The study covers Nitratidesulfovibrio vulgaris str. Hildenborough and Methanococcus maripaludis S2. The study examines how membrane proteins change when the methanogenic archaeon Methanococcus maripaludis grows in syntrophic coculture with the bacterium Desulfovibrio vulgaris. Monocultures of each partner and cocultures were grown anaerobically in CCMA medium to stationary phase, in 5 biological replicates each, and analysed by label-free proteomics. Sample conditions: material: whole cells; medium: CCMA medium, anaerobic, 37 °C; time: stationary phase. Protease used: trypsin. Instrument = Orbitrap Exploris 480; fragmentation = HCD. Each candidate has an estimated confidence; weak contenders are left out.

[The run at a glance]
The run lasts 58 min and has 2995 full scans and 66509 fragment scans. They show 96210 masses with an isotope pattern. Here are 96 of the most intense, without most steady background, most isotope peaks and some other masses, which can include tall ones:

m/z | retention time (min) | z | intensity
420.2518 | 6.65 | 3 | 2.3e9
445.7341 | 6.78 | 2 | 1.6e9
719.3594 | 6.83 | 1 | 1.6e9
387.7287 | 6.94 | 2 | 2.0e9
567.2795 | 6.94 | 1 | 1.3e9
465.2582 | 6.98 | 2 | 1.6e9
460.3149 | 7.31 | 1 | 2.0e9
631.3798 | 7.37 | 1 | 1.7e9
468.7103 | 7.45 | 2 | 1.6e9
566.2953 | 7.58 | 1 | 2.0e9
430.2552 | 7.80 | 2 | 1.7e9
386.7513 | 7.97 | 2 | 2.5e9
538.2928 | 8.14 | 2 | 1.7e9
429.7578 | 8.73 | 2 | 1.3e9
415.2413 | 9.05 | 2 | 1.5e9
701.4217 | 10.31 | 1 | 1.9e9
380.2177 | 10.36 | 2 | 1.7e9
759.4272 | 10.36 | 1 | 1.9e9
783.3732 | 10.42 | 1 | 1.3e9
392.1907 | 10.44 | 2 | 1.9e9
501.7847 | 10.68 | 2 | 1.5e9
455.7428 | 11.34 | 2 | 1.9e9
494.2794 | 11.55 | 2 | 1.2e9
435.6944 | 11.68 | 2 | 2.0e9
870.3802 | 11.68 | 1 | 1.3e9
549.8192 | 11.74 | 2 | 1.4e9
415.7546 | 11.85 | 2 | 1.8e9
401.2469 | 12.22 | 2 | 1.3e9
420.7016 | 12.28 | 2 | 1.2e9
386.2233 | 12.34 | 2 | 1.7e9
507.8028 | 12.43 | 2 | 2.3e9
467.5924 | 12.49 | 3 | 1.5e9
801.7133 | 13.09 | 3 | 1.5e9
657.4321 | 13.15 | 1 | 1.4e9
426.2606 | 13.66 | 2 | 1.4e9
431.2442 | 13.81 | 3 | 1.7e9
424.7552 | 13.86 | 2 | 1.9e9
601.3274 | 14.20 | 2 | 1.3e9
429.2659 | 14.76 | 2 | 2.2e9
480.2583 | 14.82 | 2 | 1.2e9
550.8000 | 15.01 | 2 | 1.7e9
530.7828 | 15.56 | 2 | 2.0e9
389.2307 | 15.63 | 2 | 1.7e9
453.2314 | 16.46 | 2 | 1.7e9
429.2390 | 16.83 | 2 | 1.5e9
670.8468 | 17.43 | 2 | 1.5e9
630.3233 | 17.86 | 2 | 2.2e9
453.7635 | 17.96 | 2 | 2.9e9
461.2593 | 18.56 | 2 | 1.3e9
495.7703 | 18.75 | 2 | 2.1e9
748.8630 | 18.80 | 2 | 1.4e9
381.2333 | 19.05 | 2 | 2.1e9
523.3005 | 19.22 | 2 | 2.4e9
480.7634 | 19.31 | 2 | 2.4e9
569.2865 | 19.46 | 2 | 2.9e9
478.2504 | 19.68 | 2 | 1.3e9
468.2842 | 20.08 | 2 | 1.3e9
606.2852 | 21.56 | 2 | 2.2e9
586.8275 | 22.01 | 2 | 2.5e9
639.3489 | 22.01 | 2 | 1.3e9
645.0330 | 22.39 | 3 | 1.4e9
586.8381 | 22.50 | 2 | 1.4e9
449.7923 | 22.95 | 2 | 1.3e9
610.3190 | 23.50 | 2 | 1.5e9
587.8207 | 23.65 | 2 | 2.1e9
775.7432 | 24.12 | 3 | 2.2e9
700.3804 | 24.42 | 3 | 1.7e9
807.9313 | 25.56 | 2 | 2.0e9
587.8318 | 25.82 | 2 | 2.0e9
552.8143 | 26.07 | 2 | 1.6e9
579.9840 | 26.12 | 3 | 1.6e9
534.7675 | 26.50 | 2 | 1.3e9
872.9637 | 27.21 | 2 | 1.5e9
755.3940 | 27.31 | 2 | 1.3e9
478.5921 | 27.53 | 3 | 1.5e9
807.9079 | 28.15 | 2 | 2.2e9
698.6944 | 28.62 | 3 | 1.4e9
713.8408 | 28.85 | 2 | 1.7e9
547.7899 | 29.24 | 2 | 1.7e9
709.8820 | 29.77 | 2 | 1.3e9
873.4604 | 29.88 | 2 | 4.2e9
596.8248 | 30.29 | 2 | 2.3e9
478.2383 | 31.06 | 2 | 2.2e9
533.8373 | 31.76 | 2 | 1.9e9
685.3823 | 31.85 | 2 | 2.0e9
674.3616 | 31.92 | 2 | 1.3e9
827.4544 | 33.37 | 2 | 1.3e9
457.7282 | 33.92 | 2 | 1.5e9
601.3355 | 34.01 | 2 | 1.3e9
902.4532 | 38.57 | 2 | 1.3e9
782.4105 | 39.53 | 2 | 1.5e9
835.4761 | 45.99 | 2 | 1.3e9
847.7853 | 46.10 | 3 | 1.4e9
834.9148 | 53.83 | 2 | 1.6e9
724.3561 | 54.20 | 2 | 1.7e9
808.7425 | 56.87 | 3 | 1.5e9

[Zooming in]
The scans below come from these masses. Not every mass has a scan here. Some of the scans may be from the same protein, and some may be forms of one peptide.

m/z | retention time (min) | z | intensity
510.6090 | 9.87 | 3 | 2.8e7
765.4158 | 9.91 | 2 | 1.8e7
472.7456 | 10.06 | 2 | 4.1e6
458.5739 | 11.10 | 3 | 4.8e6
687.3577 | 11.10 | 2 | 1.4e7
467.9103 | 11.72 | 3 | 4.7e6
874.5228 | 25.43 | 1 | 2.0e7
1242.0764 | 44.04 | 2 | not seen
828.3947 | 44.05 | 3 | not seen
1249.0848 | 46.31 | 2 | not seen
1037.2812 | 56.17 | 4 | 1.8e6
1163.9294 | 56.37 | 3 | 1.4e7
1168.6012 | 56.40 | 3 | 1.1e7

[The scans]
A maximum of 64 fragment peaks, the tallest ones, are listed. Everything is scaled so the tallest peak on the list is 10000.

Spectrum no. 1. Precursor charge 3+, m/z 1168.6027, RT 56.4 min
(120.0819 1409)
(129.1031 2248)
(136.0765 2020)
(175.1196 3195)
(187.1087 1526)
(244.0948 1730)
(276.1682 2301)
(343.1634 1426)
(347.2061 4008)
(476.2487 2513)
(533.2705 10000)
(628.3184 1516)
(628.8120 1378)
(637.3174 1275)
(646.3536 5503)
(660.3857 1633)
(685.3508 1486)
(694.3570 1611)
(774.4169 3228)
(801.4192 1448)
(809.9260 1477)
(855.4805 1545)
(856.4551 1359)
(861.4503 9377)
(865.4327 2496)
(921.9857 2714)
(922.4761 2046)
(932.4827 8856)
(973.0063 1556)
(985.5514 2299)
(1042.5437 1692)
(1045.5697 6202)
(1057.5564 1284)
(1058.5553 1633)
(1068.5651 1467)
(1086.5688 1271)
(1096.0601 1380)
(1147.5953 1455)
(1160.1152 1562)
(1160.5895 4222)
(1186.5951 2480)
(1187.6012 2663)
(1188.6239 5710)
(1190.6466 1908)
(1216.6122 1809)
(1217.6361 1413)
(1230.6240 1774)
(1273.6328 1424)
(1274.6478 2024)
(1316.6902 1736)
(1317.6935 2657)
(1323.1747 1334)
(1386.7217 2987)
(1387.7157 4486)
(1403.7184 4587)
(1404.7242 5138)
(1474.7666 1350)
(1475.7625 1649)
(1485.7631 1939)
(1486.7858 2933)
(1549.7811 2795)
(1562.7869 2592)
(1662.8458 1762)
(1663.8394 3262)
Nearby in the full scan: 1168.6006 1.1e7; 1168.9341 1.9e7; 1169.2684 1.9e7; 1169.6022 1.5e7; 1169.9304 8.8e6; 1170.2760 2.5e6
Fragment matches:
| m/z | ion |
|---|---|
| 175.1196 | y1 +R |
| 276.1682 | y2 +T |
| 347.2061 | y3 +A |
| 476.2487 | y4 +E |
| 533.2705 | y5 +G |
| 646.3536 | y6 +I |
| 774.4169 | y7 +Q |
| 861.4503 | y8 +S |
| 932.4827 | y9 +A |
| 1045.5697 | y10 +L |
| 1188.6239 | y11 +E[Methyl] |
| 1316.6902 | y12 +Q |
| 1403.7184 | y13 +S |
| 1474.7666 | y14 +A |
| 1662.8458 | y16 +TS |
| 1057.5564 | b10 |
| 1186.5951 | b11 +E |
| 1273.6328 | b12 +S |
| 637.3174 | b12++ |
| 1386.7217 | b13 +I |
| 1485.7631 | b14 +V |
| 628.3184 | b12-H2O++ |
| 628.8120 | b12-NH3++ |
| 685.3508 | b13-NH3++ |
| 244.0948 | int(DQ) |
| 343.1634 | int(VDQ) |
| 1058.5553 | b10 13C |
| 1187.6012 | b11 13C |
| 1317.6935 | y12 13C |
| 1387.7157 | b13 13C |
| 1404.7242 | y13 13C |
| 1475.7625 | y14 13C |
| 1663.8394 | y16 13C |
First choice: EGIMQTAGRLESIVDQITSASQE[Methyl]LASQIGEATR (confidence 0.90)

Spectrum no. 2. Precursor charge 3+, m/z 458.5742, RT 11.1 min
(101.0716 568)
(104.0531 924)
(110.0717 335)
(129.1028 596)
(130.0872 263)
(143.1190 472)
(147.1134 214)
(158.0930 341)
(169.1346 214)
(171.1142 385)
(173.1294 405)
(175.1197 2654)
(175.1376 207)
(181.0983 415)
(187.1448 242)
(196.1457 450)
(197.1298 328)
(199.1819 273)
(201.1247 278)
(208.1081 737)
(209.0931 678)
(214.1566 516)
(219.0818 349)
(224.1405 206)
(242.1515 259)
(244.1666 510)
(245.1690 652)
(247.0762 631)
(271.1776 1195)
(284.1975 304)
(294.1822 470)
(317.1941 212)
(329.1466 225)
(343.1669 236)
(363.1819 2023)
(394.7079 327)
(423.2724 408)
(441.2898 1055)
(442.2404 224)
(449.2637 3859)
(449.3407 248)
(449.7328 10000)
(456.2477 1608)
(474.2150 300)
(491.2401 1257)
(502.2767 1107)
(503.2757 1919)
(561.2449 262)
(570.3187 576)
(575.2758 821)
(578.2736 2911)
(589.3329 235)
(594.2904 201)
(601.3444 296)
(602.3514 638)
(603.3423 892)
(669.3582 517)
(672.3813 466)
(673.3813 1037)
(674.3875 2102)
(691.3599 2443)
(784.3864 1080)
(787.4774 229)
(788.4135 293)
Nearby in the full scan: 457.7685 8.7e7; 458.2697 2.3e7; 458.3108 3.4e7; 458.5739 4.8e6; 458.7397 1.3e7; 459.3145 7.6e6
Fragment matches:
| m/z | ion |
|---|---|
| 175.1197 | y1 +R |
| 575.2758 | y5 |
| 570.3187 | b6 |
| 158.0930 | y1-NH3 |
| 343.1669 | y6-H2O++ |
| 101.0716 | Q immonium |
First choice: KAGEALTQAEEAR (confidence 0.90)
Likely interfering peptide: QLAVGQAAR (2+), giving b2 242.1515, y3 317.1941, y5 502.2767, y6 601.3444, y7 672.3813

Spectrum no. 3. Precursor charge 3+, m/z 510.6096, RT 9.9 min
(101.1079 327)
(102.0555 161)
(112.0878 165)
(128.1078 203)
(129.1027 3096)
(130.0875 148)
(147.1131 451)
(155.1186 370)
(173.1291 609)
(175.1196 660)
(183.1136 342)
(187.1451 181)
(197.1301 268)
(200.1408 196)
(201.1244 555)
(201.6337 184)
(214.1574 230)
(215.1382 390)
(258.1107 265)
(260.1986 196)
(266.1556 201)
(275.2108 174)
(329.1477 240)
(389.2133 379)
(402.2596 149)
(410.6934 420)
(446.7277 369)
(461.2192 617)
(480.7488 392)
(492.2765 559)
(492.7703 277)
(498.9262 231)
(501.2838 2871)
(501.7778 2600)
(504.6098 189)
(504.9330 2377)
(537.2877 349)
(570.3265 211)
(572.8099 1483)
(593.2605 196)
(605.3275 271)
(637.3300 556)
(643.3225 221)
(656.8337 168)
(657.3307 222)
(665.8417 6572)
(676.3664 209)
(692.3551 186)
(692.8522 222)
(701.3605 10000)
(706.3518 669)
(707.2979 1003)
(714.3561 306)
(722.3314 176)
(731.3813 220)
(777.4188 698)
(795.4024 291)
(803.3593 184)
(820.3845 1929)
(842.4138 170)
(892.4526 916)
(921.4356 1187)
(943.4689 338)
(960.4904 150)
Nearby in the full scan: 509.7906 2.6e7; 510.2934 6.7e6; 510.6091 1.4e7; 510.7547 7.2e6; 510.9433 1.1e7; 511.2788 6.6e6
Compared with scan 2, this peptide measures about 156.11 Da heavier. Recurring here: scan 2's b6 and y1. Shifted by that mass: that scan's y5 to 731.3813 (y6 here).
Fragment matches:
| m/z | ion |
|---|---|
| 175.1196 | y1 +R |
| 402.2596 | y3 +AR |
| 201.6337 | y3++ |
| 266.1556 | y4++ +E |
| 731.3813 | y6 +AE |
| 960.4904 | y8 +TQ |
| 480.7488 | y8++ |
| 537.2877 | y9++ +L |
| 572.8099 | y10++ +A |
| 637.3300 | y11++ +E |
| 665.8417 | y12++ +G |
| 701.3605 | y13++ +A |
| 200.1408 | b2 +KA |
| 570.3265 | b6 |
| 643.3225 | y5-NH3 |
| 714.3561 | y6-NH3 |
| 842.4138 | y7-NH3 |
| 943.4689 | y8-NH3 |
| 656.8337 | y12-H2O++ |
| 657.3307 | y12-NH3++ |
| 692.3551 | y13-H2O++ |
| 692.8522 | y13-NH3++ |
| 183.1136 | b2-NH3 |
| 101.1079 | a1 |
| 504.6098 | parent-H2O+++ |
| 504.9330 | parent-NH3+++ |
| 187.1451 | int(LT-CO) |
| 197.1301 | int(LT-H2O) |
| 215.1382 | int(LT) |
| 258.1107 | int(AGE) |
| 329.1477 | int(QAE) |
| 102.0555 | E immonium |
| 112.0878 | R-NH3 immonium |
First choice: KAGEALTQAEEARR (confidence 0.99)

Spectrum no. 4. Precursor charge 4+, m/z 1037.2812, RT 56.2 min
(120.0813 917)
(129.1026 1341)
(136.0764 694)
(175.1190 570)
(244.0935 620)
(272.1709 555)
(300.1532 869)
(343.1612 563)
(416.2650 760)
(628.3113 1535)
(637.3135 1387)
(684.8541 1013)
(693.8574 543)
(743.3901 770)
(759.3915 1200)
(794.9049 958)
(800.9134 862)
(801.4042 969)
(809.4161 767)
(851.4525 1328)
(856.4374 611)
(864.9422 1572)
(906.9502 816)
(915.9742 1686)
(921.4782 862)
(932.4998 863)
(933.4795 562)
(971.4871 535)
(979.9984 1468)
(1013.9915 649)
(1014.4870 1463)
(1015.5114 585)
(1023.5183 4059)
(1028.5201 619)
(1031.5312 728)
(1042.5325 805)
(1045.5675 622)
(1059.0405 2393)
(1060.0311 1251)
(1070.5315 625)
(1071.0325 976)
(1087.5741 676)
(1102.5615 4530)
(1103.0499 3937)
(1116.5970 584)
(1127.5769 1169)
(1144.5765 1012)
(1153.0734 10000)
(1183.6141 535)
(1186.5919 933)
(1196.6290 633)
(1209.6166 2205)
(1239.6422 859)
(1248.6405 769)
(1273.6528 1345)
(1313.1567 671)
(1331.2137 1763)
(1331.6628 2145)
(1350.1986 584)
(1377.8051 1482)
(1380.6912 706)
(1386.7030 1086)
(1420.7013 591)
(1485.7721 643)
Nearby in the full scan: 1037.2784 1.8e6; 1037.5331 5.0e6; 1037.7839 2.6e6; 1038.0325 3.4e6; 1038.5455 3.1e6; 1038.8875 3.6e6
Compared with scan 1, this peptide measures about 642.31 Da heavier. Shared peaks include that scan's b11, b12++, b13, b14 and y1.
Fragment matches:
| m/z | ion |
|---|---|
| 175.1190 | y1 +R |
| 416.2650 | y3 +IQ |
| 932.4998 | y8 |
| 759.3915 | y14++ |
| 794.9049 | y15++ +A |
| 851.4525 | y16++ +L |
| 915.9742 | y17++ +E |
| 979.9984 | y18++ +Q |
| 1023.5183 | y19++ +S |
| 1059.0405 | y20++ +A |
| 1102.5615 | y21++ +S |
| 1153.0734 | y22++ +T |
| 1209.6166 | y23++ +I |
| 1273.6528 | y24++ +Q |
| 1380.6912 | y26++ +VD |
| 1196.6290 | y34+++ |
| 300.1532 | b3 +EGI |
| 1186.5919 | b11 |
| 637.3135 | b12++ +S |
| 1386.7030 | b13 +I |
| 693.8574 | b13++ |
| 1485.7721 | b14 +V |
| 743.3901 | b14++ |
| 800.9134 | b15++ +D |
| 864.9422 | b16++ +Q |
| 921.4782 | b17++ +I |
| 1015.5114 | b19++ +TS |
| 906.9502 | y17-H2O++ |
| 971.4871 | y18-NH3++ |
| 1144.5765 | y22-NH3++ |
| 628.3113 | b12-H2O++ |
| 684.8541 | b13-H2O++ |
| 1042.5325 | b20-NH3++ |
| 244.0935 | int(DQ) |
| 343.1612 | int(VDQ) |
First choice: EGIMQTAGRLESIVDQITSASQELASQIGEATRGSDIQR (confidence 0.99)

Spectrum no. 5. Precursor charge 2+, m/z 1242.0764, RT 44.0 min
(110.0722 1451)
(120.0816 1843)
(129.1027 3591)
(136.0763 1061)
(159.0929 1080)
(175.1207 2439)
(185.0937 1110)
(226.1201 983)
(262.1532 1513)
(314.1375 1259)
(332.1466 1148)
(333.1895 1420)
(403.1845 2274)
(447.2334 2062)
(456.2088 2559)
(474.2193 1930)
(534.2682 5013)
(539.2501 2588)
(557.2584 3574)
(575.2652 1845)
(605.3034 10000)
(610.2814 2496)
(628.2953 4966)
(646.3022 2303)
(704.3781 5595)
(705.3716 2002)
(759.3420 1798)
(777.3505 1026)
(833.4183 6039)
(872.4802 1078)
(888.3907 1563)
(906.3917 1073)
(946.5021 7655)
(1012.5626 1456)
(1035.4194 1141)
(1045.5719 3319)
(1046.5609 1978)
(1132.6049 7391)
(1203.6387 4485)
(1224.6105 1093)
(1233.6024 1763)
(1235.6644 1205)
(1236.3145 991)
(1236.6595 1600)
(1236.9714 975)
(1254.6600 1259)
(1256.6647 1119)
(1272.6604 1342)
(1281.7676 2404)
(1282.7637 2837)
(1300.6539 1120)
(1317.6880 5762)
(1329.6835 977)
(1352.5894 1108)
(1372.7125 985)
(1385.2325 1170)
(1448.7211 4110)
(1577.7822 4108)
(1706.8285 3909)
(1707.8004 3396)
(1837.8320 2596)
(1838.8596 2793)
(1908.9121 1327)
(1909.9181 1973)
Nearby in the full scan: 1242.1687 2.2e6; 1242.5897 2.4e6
Fragment matches:
| m/z | ion |
|---|---|
| 175.1207 | y1 +R |
| 262.1532 | y2 +S |
| 333.1895 | y3 +A |
| 447.2334 | y4 +N |
| 534.2682 | y5 +S |
| 605.3034 | y6 +A |
| 704.3781 | y7 +V |
| 833.4183 | y8 +E |
| 946.5021 | y9 +L |
| 1045.5719 | y10 +V |
| 1132.6049 | y11 +S |
| 1203.6387 | y12 +A |
| 1317.6880 | y13 +N |
| 1448.7211 | y14 +M |
| 1577.7822 | y15 +E |
| 1706.8285 | y16 +E |
| 1837.8320 | y17 +M |
| 1908.9121 | y18 +A |
| 332.1466 | b3 +TTE |
| 403.1845 | b4 +A |
| 474.2193 | b5 +A |
| 575.2652 | b6 +T |
| 646.3022 | b7 +A |
| 777.3505 | b8 +M |
| 906.3917 | b9 +E |
| 1035.4194 | b10 +E |
| 1300.6539 | y13-NH3 |
| 185.0937 | b2-H2O |
| 314.1375 | b3-H2O |
| 456.2088 | b5-H2O |
| 557.2584 | b6-H2O |
| 628.2953 | b7-H2O |
| 759.3420 | b8-H2O |
| 888.3907 | b9-H2O |
| 1909.9181 | y18 13C |
First choice: TTEAATAMEEMNASVLEVASNASR (confidence 0.99)

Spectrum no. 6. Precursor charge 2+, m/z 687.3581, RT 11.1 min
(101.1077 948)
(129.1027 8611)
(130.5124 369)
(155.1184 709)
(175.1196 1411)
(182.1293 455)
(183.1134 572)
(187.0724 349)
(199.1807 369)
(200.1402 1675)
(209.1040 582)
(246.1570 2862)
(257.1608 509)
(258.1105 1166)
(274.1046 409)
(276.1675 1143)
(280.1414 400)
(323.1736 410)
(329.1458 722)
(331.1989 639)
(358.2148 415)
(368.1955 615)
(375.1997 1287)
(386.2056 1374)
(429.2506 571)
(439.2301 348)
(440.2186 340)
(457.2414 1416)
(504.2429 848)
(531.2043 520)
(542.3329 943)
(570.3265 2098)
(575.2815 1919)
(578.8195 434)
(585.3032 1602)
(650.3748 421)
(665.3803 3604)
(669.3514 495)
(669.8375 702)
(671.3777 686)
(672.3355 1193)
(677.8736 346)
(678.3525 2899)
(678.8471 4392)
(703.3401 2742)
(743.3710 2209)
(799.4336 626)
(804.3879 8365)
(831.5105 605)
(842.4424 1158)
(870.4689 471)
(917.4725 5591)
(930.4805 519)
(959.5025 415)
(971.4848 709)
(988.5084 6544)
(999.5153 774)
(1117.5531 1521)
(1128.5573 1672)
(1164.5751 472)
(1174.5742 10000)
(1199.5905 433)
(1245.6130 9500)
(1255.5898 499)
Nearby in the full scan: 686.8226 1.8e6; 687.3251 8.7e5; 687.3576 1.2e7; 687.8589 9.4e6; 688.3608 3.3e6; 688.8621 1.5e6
Same neutral mass as scan 2, in a different charge state and at about the same time. Recurring here: that scan's b6, y1 and y5.
Fragment matches:
| m/z | ion |
|---|---|
| 175.1196 | y1 +R |
| 246.1570 | y2 +A |
| 375.1997 | y3 +E |
| 504.2429 | y4 +E |
| 575.2815 | y5 +A |
| 703.3401 | y6 +Q |
| 804.3879 | y7 +T |
| 917.4725 | y8 +L |
| 988.5084 | y9 +A |
| 1117.5531 | y10 +E |
| 1174.5742 | y11 +G |
| 1245.6130 | y12 +A |
| 200.1402 | b2 +KA |
| 257.1608 | b3 +G |
| 386.2056 | b4 +E |
| 457.2414 | b5 +A |
| 570.3265 | b6 +L |
| 671.3777 | b7 +T |
| 799.4336 | b8 +Q |
| 870.4689 | b9 +A |
| 999.5153 | b10 +E |
| 1128.5573 | b11 +E |
| 1199.5905 | b12 +A |
| 971.4848 | y9-NH3 |
| 182.1293 | b2-H2O |
| 183.1134 | b2-NH3 |
| 368.1955 | b4-H2O |
| 439.2301 | b5-H2O |
| 440.2186 | b5-NH3 |
| 101.1077 | a1 |
| 429.2506 | a5 |
| 542.3329 | a6 |
| 678.3525 | parent-H2O++ |
| 678.8471 | parent-NH3++ |
| 187.0724 | int(GE) |
| 258.1105 | int(AGE) |
| 329.1458 | int(QAE) |
First choice: KAGEALTQAEEAR (confidence 0.99)

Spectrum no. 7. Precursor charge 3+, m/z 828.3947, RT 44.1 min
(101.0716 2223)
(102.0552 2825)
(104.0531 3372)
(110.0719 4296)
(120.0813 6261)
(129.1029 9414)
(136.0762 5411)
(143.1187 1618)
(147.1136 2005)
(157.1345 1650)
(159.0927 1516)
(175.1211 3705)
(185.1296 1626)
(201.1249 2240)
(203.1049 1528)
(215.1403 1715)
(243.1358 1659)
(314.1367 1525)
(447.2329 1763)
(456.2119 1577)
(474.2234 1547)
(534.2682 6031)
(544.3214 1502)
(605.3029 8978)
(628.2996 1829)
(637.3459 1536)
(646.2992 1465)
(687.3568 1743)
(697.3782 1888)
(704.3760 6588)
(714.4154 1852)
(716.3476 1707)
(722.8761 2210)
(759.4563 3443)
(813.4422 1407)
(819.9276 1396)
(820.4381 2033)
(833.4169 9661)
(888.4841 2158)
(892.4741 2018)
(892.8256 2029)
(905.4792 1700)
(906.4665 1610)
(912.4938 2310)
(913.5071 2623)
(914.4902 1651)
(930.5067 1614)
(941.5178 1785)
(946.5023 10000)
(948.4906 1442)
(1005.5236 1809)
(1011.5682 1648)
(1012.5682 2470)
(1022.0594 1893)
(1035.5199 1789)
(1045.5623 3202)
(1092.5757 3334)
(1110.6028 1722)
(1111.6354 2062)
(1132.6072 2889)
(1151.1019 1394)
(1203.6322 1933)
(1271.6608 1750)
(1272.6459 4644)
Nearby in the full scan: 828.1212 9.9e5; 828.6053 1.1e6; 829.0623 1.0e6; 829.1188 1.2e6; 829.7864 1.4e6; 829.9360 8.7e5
The same neutral mass as scan 5, at another charge and at about the same time. The peaks in common include scan 5's y5, y6, y7, y8, y9, y10, y11 and y12.
Fragment matches:
| m/z | ion |
|---|---|
| 175.1211 | y1 +R |
| 447.2329 | y4 +NAS |
| 534.2682 | y5 +S |
| 605.3029 | y6 +A |
| 704.3760 | y7 +V |
| 833.4169 | y8 +E |
| 946.5023 | y9 +L |
| 1045.5623 | y10 +V |
| 1132.6072 | y11 +S |
| 1203.6322 | y12 +A |
| 203.1049 | b2 +TT |
| 474.2234 | b5 +EAA |
| 646.2992 | b7 +TA |
| 687.3568 | y7-NH3 |
| 716.3476 | y14-NH3++ |
| 314.1367 | b3-H2O |
| 456.2119 | b5-H2O |
| 628.2996 | b7-H2O |
| 102.0552 | E immonium |
| 104.0531 | M immonium |
First choice: TTEAATAMEEMNASVLEVASNASR (confidence 0.99)

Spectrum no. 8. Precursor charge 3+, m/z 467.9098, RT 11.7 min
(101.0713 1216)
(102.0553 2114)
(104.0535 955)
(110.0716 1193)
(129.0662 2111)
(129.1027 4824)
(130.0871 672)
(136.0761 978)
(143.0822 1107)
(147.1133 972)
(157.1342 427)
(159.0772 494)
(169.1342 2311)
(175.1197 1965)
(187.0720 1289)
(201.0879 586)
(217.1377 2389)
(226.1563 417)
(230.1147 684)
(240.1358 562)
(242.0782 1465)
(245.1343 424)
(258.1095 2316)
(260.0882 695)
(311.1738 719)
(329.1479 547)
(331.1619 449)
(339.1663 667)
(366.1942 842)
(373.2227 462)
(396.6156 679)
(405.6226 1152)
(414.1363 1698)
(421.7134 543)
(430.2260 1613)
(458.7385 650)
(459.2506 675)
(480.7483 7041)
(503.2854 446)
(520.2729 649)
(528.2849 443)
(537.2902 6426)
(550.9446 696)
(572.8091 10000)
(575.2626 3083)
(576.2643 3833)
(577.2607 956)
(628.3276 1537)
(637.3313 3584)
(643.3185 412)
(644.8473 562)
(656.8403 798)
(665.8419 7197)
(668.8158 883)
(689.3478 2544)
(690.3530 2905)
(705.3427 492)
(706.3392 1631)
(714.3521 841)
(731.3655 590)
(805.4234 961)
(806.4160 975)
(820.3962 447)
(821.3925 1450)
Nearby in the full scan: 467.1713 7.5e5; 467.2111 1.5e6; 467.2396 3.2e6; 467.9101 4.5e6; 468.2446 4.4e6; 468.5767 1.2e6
Relative to scan 3, this peptide measures about 128.10 Da lighter. The peaks in common include scan 3's y1, y8++, y9++, y10++, y11++ and y12++.
Fragment matches:
| m/z | ion |
|---|---|
| 175.1197 | y1 +R |
| 366.1942 | y6++ |
| 430.2260 | y7++ +Q |
| 480.7483 | y8++ +T |
| 537.2902 | y9++ +L |
| 572.8091 | y10++ +A |
| 637.3313 | y11++ +E |
| 665.8419 | y12++ +G |
| 129.0662 | b2 +AG |
| 258.1095 | b3 +E |
| 329.1479 | b4 +A |
| 643.3185 | y5-NH3 |
| 714.3521 | y6-NH3 |
| 421.7134 | y7-NH3++ |
| 528.2849 | y9-H2O++ |
| 628.3276 | y11-H2O++ |
| 656.8403 | y12-H2O++ |
| 101.0713 | a2 |
| 230.1147 | a3 |
| 159.0772 | int(GE-CO) |
| 187.0720 | int(GE) |
| 201.0879 | int(EA) |
| 102.0553 | E immonium |
First choice: AGEALTQAEEARR (confidence 0.99)

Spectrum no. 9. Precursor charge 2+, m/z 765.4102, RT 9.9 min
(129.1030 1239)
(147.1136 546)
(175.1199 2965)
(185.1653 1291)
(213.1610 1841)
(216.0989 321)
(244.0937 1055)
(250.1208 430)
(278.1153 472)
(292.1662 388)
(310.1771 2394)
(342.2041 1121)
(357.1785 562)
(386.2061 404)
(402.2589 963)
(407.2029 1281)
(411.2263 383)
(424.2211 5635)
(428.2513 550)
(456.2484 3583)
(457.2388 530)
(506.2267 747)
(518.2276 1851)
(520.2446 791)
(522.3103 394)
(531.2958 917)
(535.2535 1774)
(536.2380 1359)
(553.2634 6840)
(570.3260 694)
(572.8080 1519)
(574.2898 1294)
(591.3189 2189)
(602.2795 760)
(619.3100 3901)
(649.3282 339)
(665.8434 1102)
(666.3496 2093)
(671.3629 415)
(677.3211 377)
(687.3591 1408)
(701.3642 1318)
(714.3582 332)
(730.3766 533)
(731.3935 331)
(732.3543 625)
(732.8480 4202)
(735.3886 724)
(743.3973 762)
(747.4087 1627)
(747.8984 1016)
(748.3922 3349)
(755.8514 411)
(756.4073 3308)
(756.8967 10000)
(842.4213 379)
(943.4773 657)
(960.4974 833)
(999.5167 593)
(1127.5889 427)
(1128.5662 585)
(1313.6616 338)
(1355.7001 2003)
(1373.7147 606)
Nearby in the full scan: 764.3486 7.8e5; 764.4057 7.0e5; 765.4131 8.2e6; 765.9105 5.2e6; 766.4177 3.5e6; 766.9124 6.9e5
Same neutral mass as scan 3, at another charge and at about the same time. Recurring here: that scan's b6, y1, y3, y6, y8, y10++, y12++ and y13++.
Fragment matches:
| m/z | ion |
|---|---|
| 175.1199 | y1 +R |
| 402.2589 | y3 +AR |
| 531.2958 | y4 +E |
| 731.3935 | y6 +AE |
| 960.4974 | y8 +TQ |
| 572.8080 | y10++ +AL |
| 665.8434 | y12++ +GE |
| 701.3642 | y13++ +A |
| 386.2061 | b4 |
| 457.2388 | b5 +A |
| 570.3260 | b6 +L |
| 671.3629 | b7 +T |
| 999.5167 | b10 +QAE |
| 1128.5662 | b11 +E |
| 1355.7001 | b13 +AR |
| 714.3582 | y6-NH3 |
| 842.4213 | y7-NH3 |
| 943.4773 | y8-NH3 |
| 1127.5889 | y10-NH3 |
| 1313.6616 | y12-NH3 |
| 756.4073 | parent-H2O++ |
| 756.8967 | parent-NH3++ |
First choice: KAGEALTQAEEARR (confidence 0.99)

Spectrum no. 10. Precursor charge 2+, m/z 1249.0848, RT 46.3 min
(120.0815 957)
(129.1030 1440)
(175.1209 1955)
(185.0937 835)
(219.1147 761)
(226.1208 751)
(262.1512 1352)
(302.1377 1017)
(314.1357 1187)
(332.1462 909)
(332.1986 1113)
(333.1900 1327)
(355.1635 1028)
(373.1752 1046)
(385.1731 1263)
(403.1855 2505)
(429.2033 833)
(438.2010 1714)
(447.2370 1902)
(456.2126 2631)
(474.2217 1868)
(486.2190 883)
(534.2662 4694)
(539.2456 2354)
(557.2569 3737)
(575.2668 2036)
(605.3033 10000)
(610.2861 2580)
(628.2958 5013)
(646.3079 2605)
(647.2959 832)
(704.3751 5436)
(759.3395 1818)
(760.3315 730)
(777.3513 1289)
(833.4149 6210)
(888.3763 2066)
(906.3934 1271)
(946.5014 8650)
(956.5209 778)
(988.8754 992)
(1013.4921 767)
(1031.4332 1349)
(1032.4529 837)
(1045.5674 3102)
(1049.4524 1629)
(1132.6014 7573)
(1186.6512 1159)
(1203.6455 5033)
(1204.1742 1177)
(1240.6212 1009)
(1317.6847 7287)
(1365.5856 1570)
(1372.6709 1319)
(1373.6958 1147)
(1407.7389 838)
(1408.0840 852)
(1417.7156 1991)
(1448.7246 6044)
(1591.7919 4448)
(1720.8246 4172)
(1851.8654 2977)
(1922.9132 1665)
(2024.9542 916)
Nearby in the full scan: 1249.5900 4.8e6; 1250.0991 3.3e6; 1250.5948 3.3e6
Relative to scan 7, this peptide measures about 13.99 Da heavier. Shared peaks include that scan's y5, y6, y7, y8, y9, y10, y11 and y12.
Fragment matches:
| m/z | ion |
|---|---|
| 175.1209 | y1 +R |
| 262.1512 | y2 +S |
| 333.1900 | y3 +A |
| 447.2370 | y4 +N |
| 534.2662 | y5 +S |
| 605.3033 | y6 +A |
| 704.3751 | y7 +V |
| 833.4149 | y8 +E |
| 946.5014 | y9 +L |
| 1045.5674 | y10 +V |
| 1132.6014 | y11 +S |
| 1203.6455 | y12 +A |
| 1317.6847 | y13 +N |
| 1448.7246 | y14 +M |
| 1591.7919 | y15 +E[Methyl] |
| 1720.8246 | y16 +E |
| 1851.8654 | y17 +M |
| 1922.9132 | y18 +A |
| 332.1462 | b3 +TTE |
| 403.1855 | b4 +A |
| 474.2217 | b5 +A |
| 575.2668 | b6 +T |
| 646.3079 | b7 +A |
| 777.3513 | b8 +M |
| 906.3934 | b9 +E |
| 1049.4524 | b10 +E[Methyl] |
| 1365.5856 | b13 +MNA |
| 185.0937 | b2-H2O |
| 314.1357 | b3-H2O |
| 385.1731 | b4-H2O |
| 456.2126 | b5-H2O |
| 557.2569 | b6-H2O |
| 628.2958 | b7-H2O |
| 759.3395 | b8-H2O |
| 888.3763 | b9-H2O |
| 1031.4332 | b10-H2O |
| 302.1377 | int(TEA) |
| 373.1752 | int(TEAA) |
First choice: TTEAATAMEE[Methyl]MNASVLEVASNASR (confidence 0.90)

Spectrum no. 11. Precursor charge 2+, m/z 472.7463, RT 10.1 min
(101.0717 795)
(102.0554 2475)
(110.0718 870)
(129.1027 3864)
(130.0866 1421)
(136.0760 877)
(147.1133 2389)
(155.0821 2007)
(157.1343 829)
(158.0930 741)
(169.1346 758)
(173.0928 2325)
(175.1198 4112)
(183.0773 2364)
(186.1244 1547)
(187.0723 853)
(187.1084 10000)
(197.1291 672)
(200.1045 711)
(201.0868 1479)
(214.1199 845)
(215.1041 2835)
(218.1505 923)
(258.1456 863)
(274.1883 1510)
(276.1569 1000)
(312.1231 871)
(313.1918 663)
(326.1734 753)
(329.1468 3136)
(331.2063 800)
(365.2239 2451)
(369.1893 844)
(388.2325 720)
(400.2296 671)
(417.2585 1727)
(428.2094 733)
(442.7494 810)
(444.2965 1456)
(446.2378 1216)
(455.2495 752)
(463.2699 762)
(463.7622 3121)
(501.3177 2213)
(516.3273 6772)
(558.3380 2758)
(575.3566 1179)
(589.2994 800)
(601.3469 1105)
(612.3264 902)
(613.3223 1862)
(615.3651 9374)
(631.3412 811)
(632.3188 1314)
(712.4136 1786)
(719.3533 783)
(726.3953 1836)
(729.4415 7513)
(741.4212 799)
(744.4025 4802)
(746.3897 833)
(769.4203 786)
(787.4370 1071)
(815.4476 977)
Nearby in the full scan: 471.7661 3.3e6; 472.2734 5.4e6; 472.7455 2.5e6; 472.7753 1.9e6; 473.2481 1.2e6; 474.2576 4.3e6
Fragment matches:
| m/z | ion |
|---|---|
| 175.1198 | y1 +R |
| 274.1883 | y2 +V |
| 444.2965 | y4 +GI |
| 501.3177 | y5 +G |
| 558.3380 | y6 +G |
| 615.3651 | y7 +G |
| 744.4025 | y8 +E |
| 815.4476 | y9 +A |
| 201.0868 | b2 +EA |
| 158.0930 | y1-NH3 |
| 726.3953 | y8-H2O |
| 183.0773 | b2-H2O |
| 312.1231 | b3-H2O |
| 102.0554 | a1 |
| 173.0928 | a2 |
First choice: EAEGGGGIVR (confidence 0.99)

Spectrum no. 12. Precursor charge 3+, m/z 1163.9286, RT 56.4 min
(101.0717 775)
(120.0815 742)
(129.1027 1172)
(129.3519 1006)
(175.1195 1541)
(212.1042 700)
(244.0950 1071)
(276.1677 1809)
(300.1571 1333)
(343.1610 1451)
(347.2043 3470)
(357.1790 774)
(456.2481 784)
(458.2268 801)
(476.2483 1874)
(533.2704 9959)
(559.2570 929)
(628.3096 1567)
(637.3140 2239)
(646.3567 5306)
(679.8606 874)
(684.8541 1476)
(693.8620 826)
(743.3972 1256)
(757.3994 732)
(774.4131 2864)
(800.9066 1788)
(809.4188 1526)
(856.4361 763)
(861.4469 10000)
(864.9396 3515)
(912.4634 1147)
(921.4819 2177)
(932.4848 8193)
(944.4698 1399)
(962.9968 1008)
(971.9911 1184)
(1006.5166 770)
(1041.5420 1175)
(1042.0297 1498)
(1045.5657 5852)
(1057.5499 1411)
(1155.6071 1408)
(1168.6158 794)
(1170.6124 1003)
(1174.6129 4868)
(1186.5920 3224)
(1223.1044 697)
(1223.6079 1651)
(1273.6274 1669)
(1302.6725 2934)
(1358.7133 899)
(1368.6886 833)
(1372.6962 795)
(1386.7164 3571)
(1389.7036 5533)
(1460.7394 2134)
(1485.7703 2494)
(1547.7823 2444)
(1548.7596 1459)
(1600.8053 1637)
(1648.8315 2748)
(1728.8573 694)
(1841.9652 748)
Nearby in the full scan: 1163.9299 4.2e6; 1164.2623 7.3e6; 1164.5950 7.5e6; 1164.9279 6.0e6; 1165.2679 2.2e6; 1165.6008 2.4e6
Relative to scan 1, the neutral mass is about 14.02 Da lighter. The peaks in common include scan 1's y3, y4, y5, y6, y7, y8, y9 and y10. Shifted by that mass: scan 1's y11 to 1174.6129, y12 to 1302.6725, y13 to 1389.7036, y14 to 1460.7394, y16 to 1648.8315.
Fragment matches:
| m/z | ion |
|---|---|
| 175.1195 | y1 +R |
| 276.1677 | y2 +T |
| 347.2043 | y3 +A |
| 476.2483 | y4 +E |
| 533.2704 | y5 +G |
| 646.3567 | y6 +I |
| 774.4131 | y7 +Q |
| 861.4469 | y8 +S |
| 932.4848 | y9 +A |
| 1045.5657 | y10 +L |
| 1174.6129 | y11 +E |
| 1302.6725 | y12 +Q |
| 1389.7036 | y13 +S |
| 1460.7394 | y14 +A |
| 1547.7823 | y15 +S |
| 1648.8315 | y16 +T |
| 300.1571 | b3 +EGI |
| 559.2570 | b5 +MQ |
| 944.4698 | b9 |
| 1057.5499 | b10 +L |
| 1186.5920 | b11 +E |
| 1273.6274 | b12 +S |
| 637.3140 | b12++ |
| 1386.7164 | b13 +I |
| 693.8620 | b13++ |
| 1485.7703 | b14 +V |
| 743.3972 | b14++ |
| 1600.8053 | b15 +D |
| 800.9066 | b15++ |
| 1728.8573 | b16 +Q |
| 864.9396 | b16++ |
| 1841.9652 | b17 +I |
| 921.4819 | b17++ |
| 1223.1044 | b23++ |
| 628.3096 | b12-H2O++ |
| 1368.6886 | b13-H2O |
| 684.8541 | b13-H2O++ |
| 962.9968 | b18-H2O++ |
| 1006.5166 | b19-H2O++ |
| 1042.0297 | b20-H2O++ |
| 1358.7133 | a13 |
| 244.0950 | int(DQ) |
| 343.1610 | int(VDQ) |
| 357.1790 | int(DQI) |
| 456.2481 | int(IVDQ) |
| 458.2268 | int(DQIT) |
| 101.0717 | Q immonium |
| 1223.6079 | b23++ 13C |
First choice: EGIMQTAGRLESIVDQITSASQELASQIGEATR (confidence 0.98)

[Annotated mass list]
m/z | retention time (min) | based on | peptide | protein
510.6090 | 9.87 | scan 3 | KAGEALTQAEEARR | Methyl-accepting chemotaxis protein, putative (Q729P1)
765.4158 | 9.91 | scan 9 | KAGEALTQAEEARR | Methyl-accepting chemotaxis protein, putative (Q729P1)
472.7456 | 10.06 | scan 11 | EAEGGGGIVR | Methyl-accepting chemotaxis protein, putative (Q729P1)
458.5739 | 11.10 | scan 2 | KAGEALTQAEEAR | Methyl-accepting chemotaxis protein, putative (Q729P1)
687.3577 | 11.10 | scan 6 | KAGEALTQAEEAR | Methyl-accepting chemotaxis protein, putative (Q729P1)
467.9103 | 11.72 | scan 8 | AGEALTQAEEARR | Methyl-accepting chemotaxis protein, putative (Q729P1)
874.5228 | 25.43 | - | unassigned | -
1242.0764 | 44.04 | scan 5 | TTEAATAMEEMNASVLEVASNASR | Methyl-accepting chemotaxis protein, putative (Q729P1)
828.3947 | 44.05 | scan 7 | TTEAATAMEEMNASVLEVASNASR | Methyl-accepting chemotaxis protein, putative (Q729P1)
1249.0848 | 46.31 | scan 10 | TTEAATAMEE[Methyl]MNASVLEVASNASR | Methyl-accepting chemotaxis protein, putative (Q729P1)
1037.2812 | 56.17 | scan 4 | EGIMQTAGRLESIVDQITSASQELASQIGEATRGSDIQR | Methyl-accepting chemotaxis protein, putative (Q729P1)
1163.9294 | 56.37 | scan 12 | EGIMQTAGRLESIVDQITSASQELASQIGEATR | Methyl-accepting chemotaxis protein, putative (Q729P1)
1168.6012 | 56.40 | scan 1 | EGIMQTAGRLESIVDQITSASQE[Methyl]LASQIGEATR | Methyl-accepting chemotaxis protein, putative (Q729P1)

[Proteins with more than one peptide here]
- Scans 1, 2, 3, 4, 5, 6, 7, 8, 9, 10, 11 and 12: 7 peptides of Methyl-accepting chemotaxis protein, putative (DVU_2309, Q729P1, Nitratidesulfovibrio vulgaris). These scans cover residues 388-401, 409-447, 450-473 and 484-493 of its 695 residues.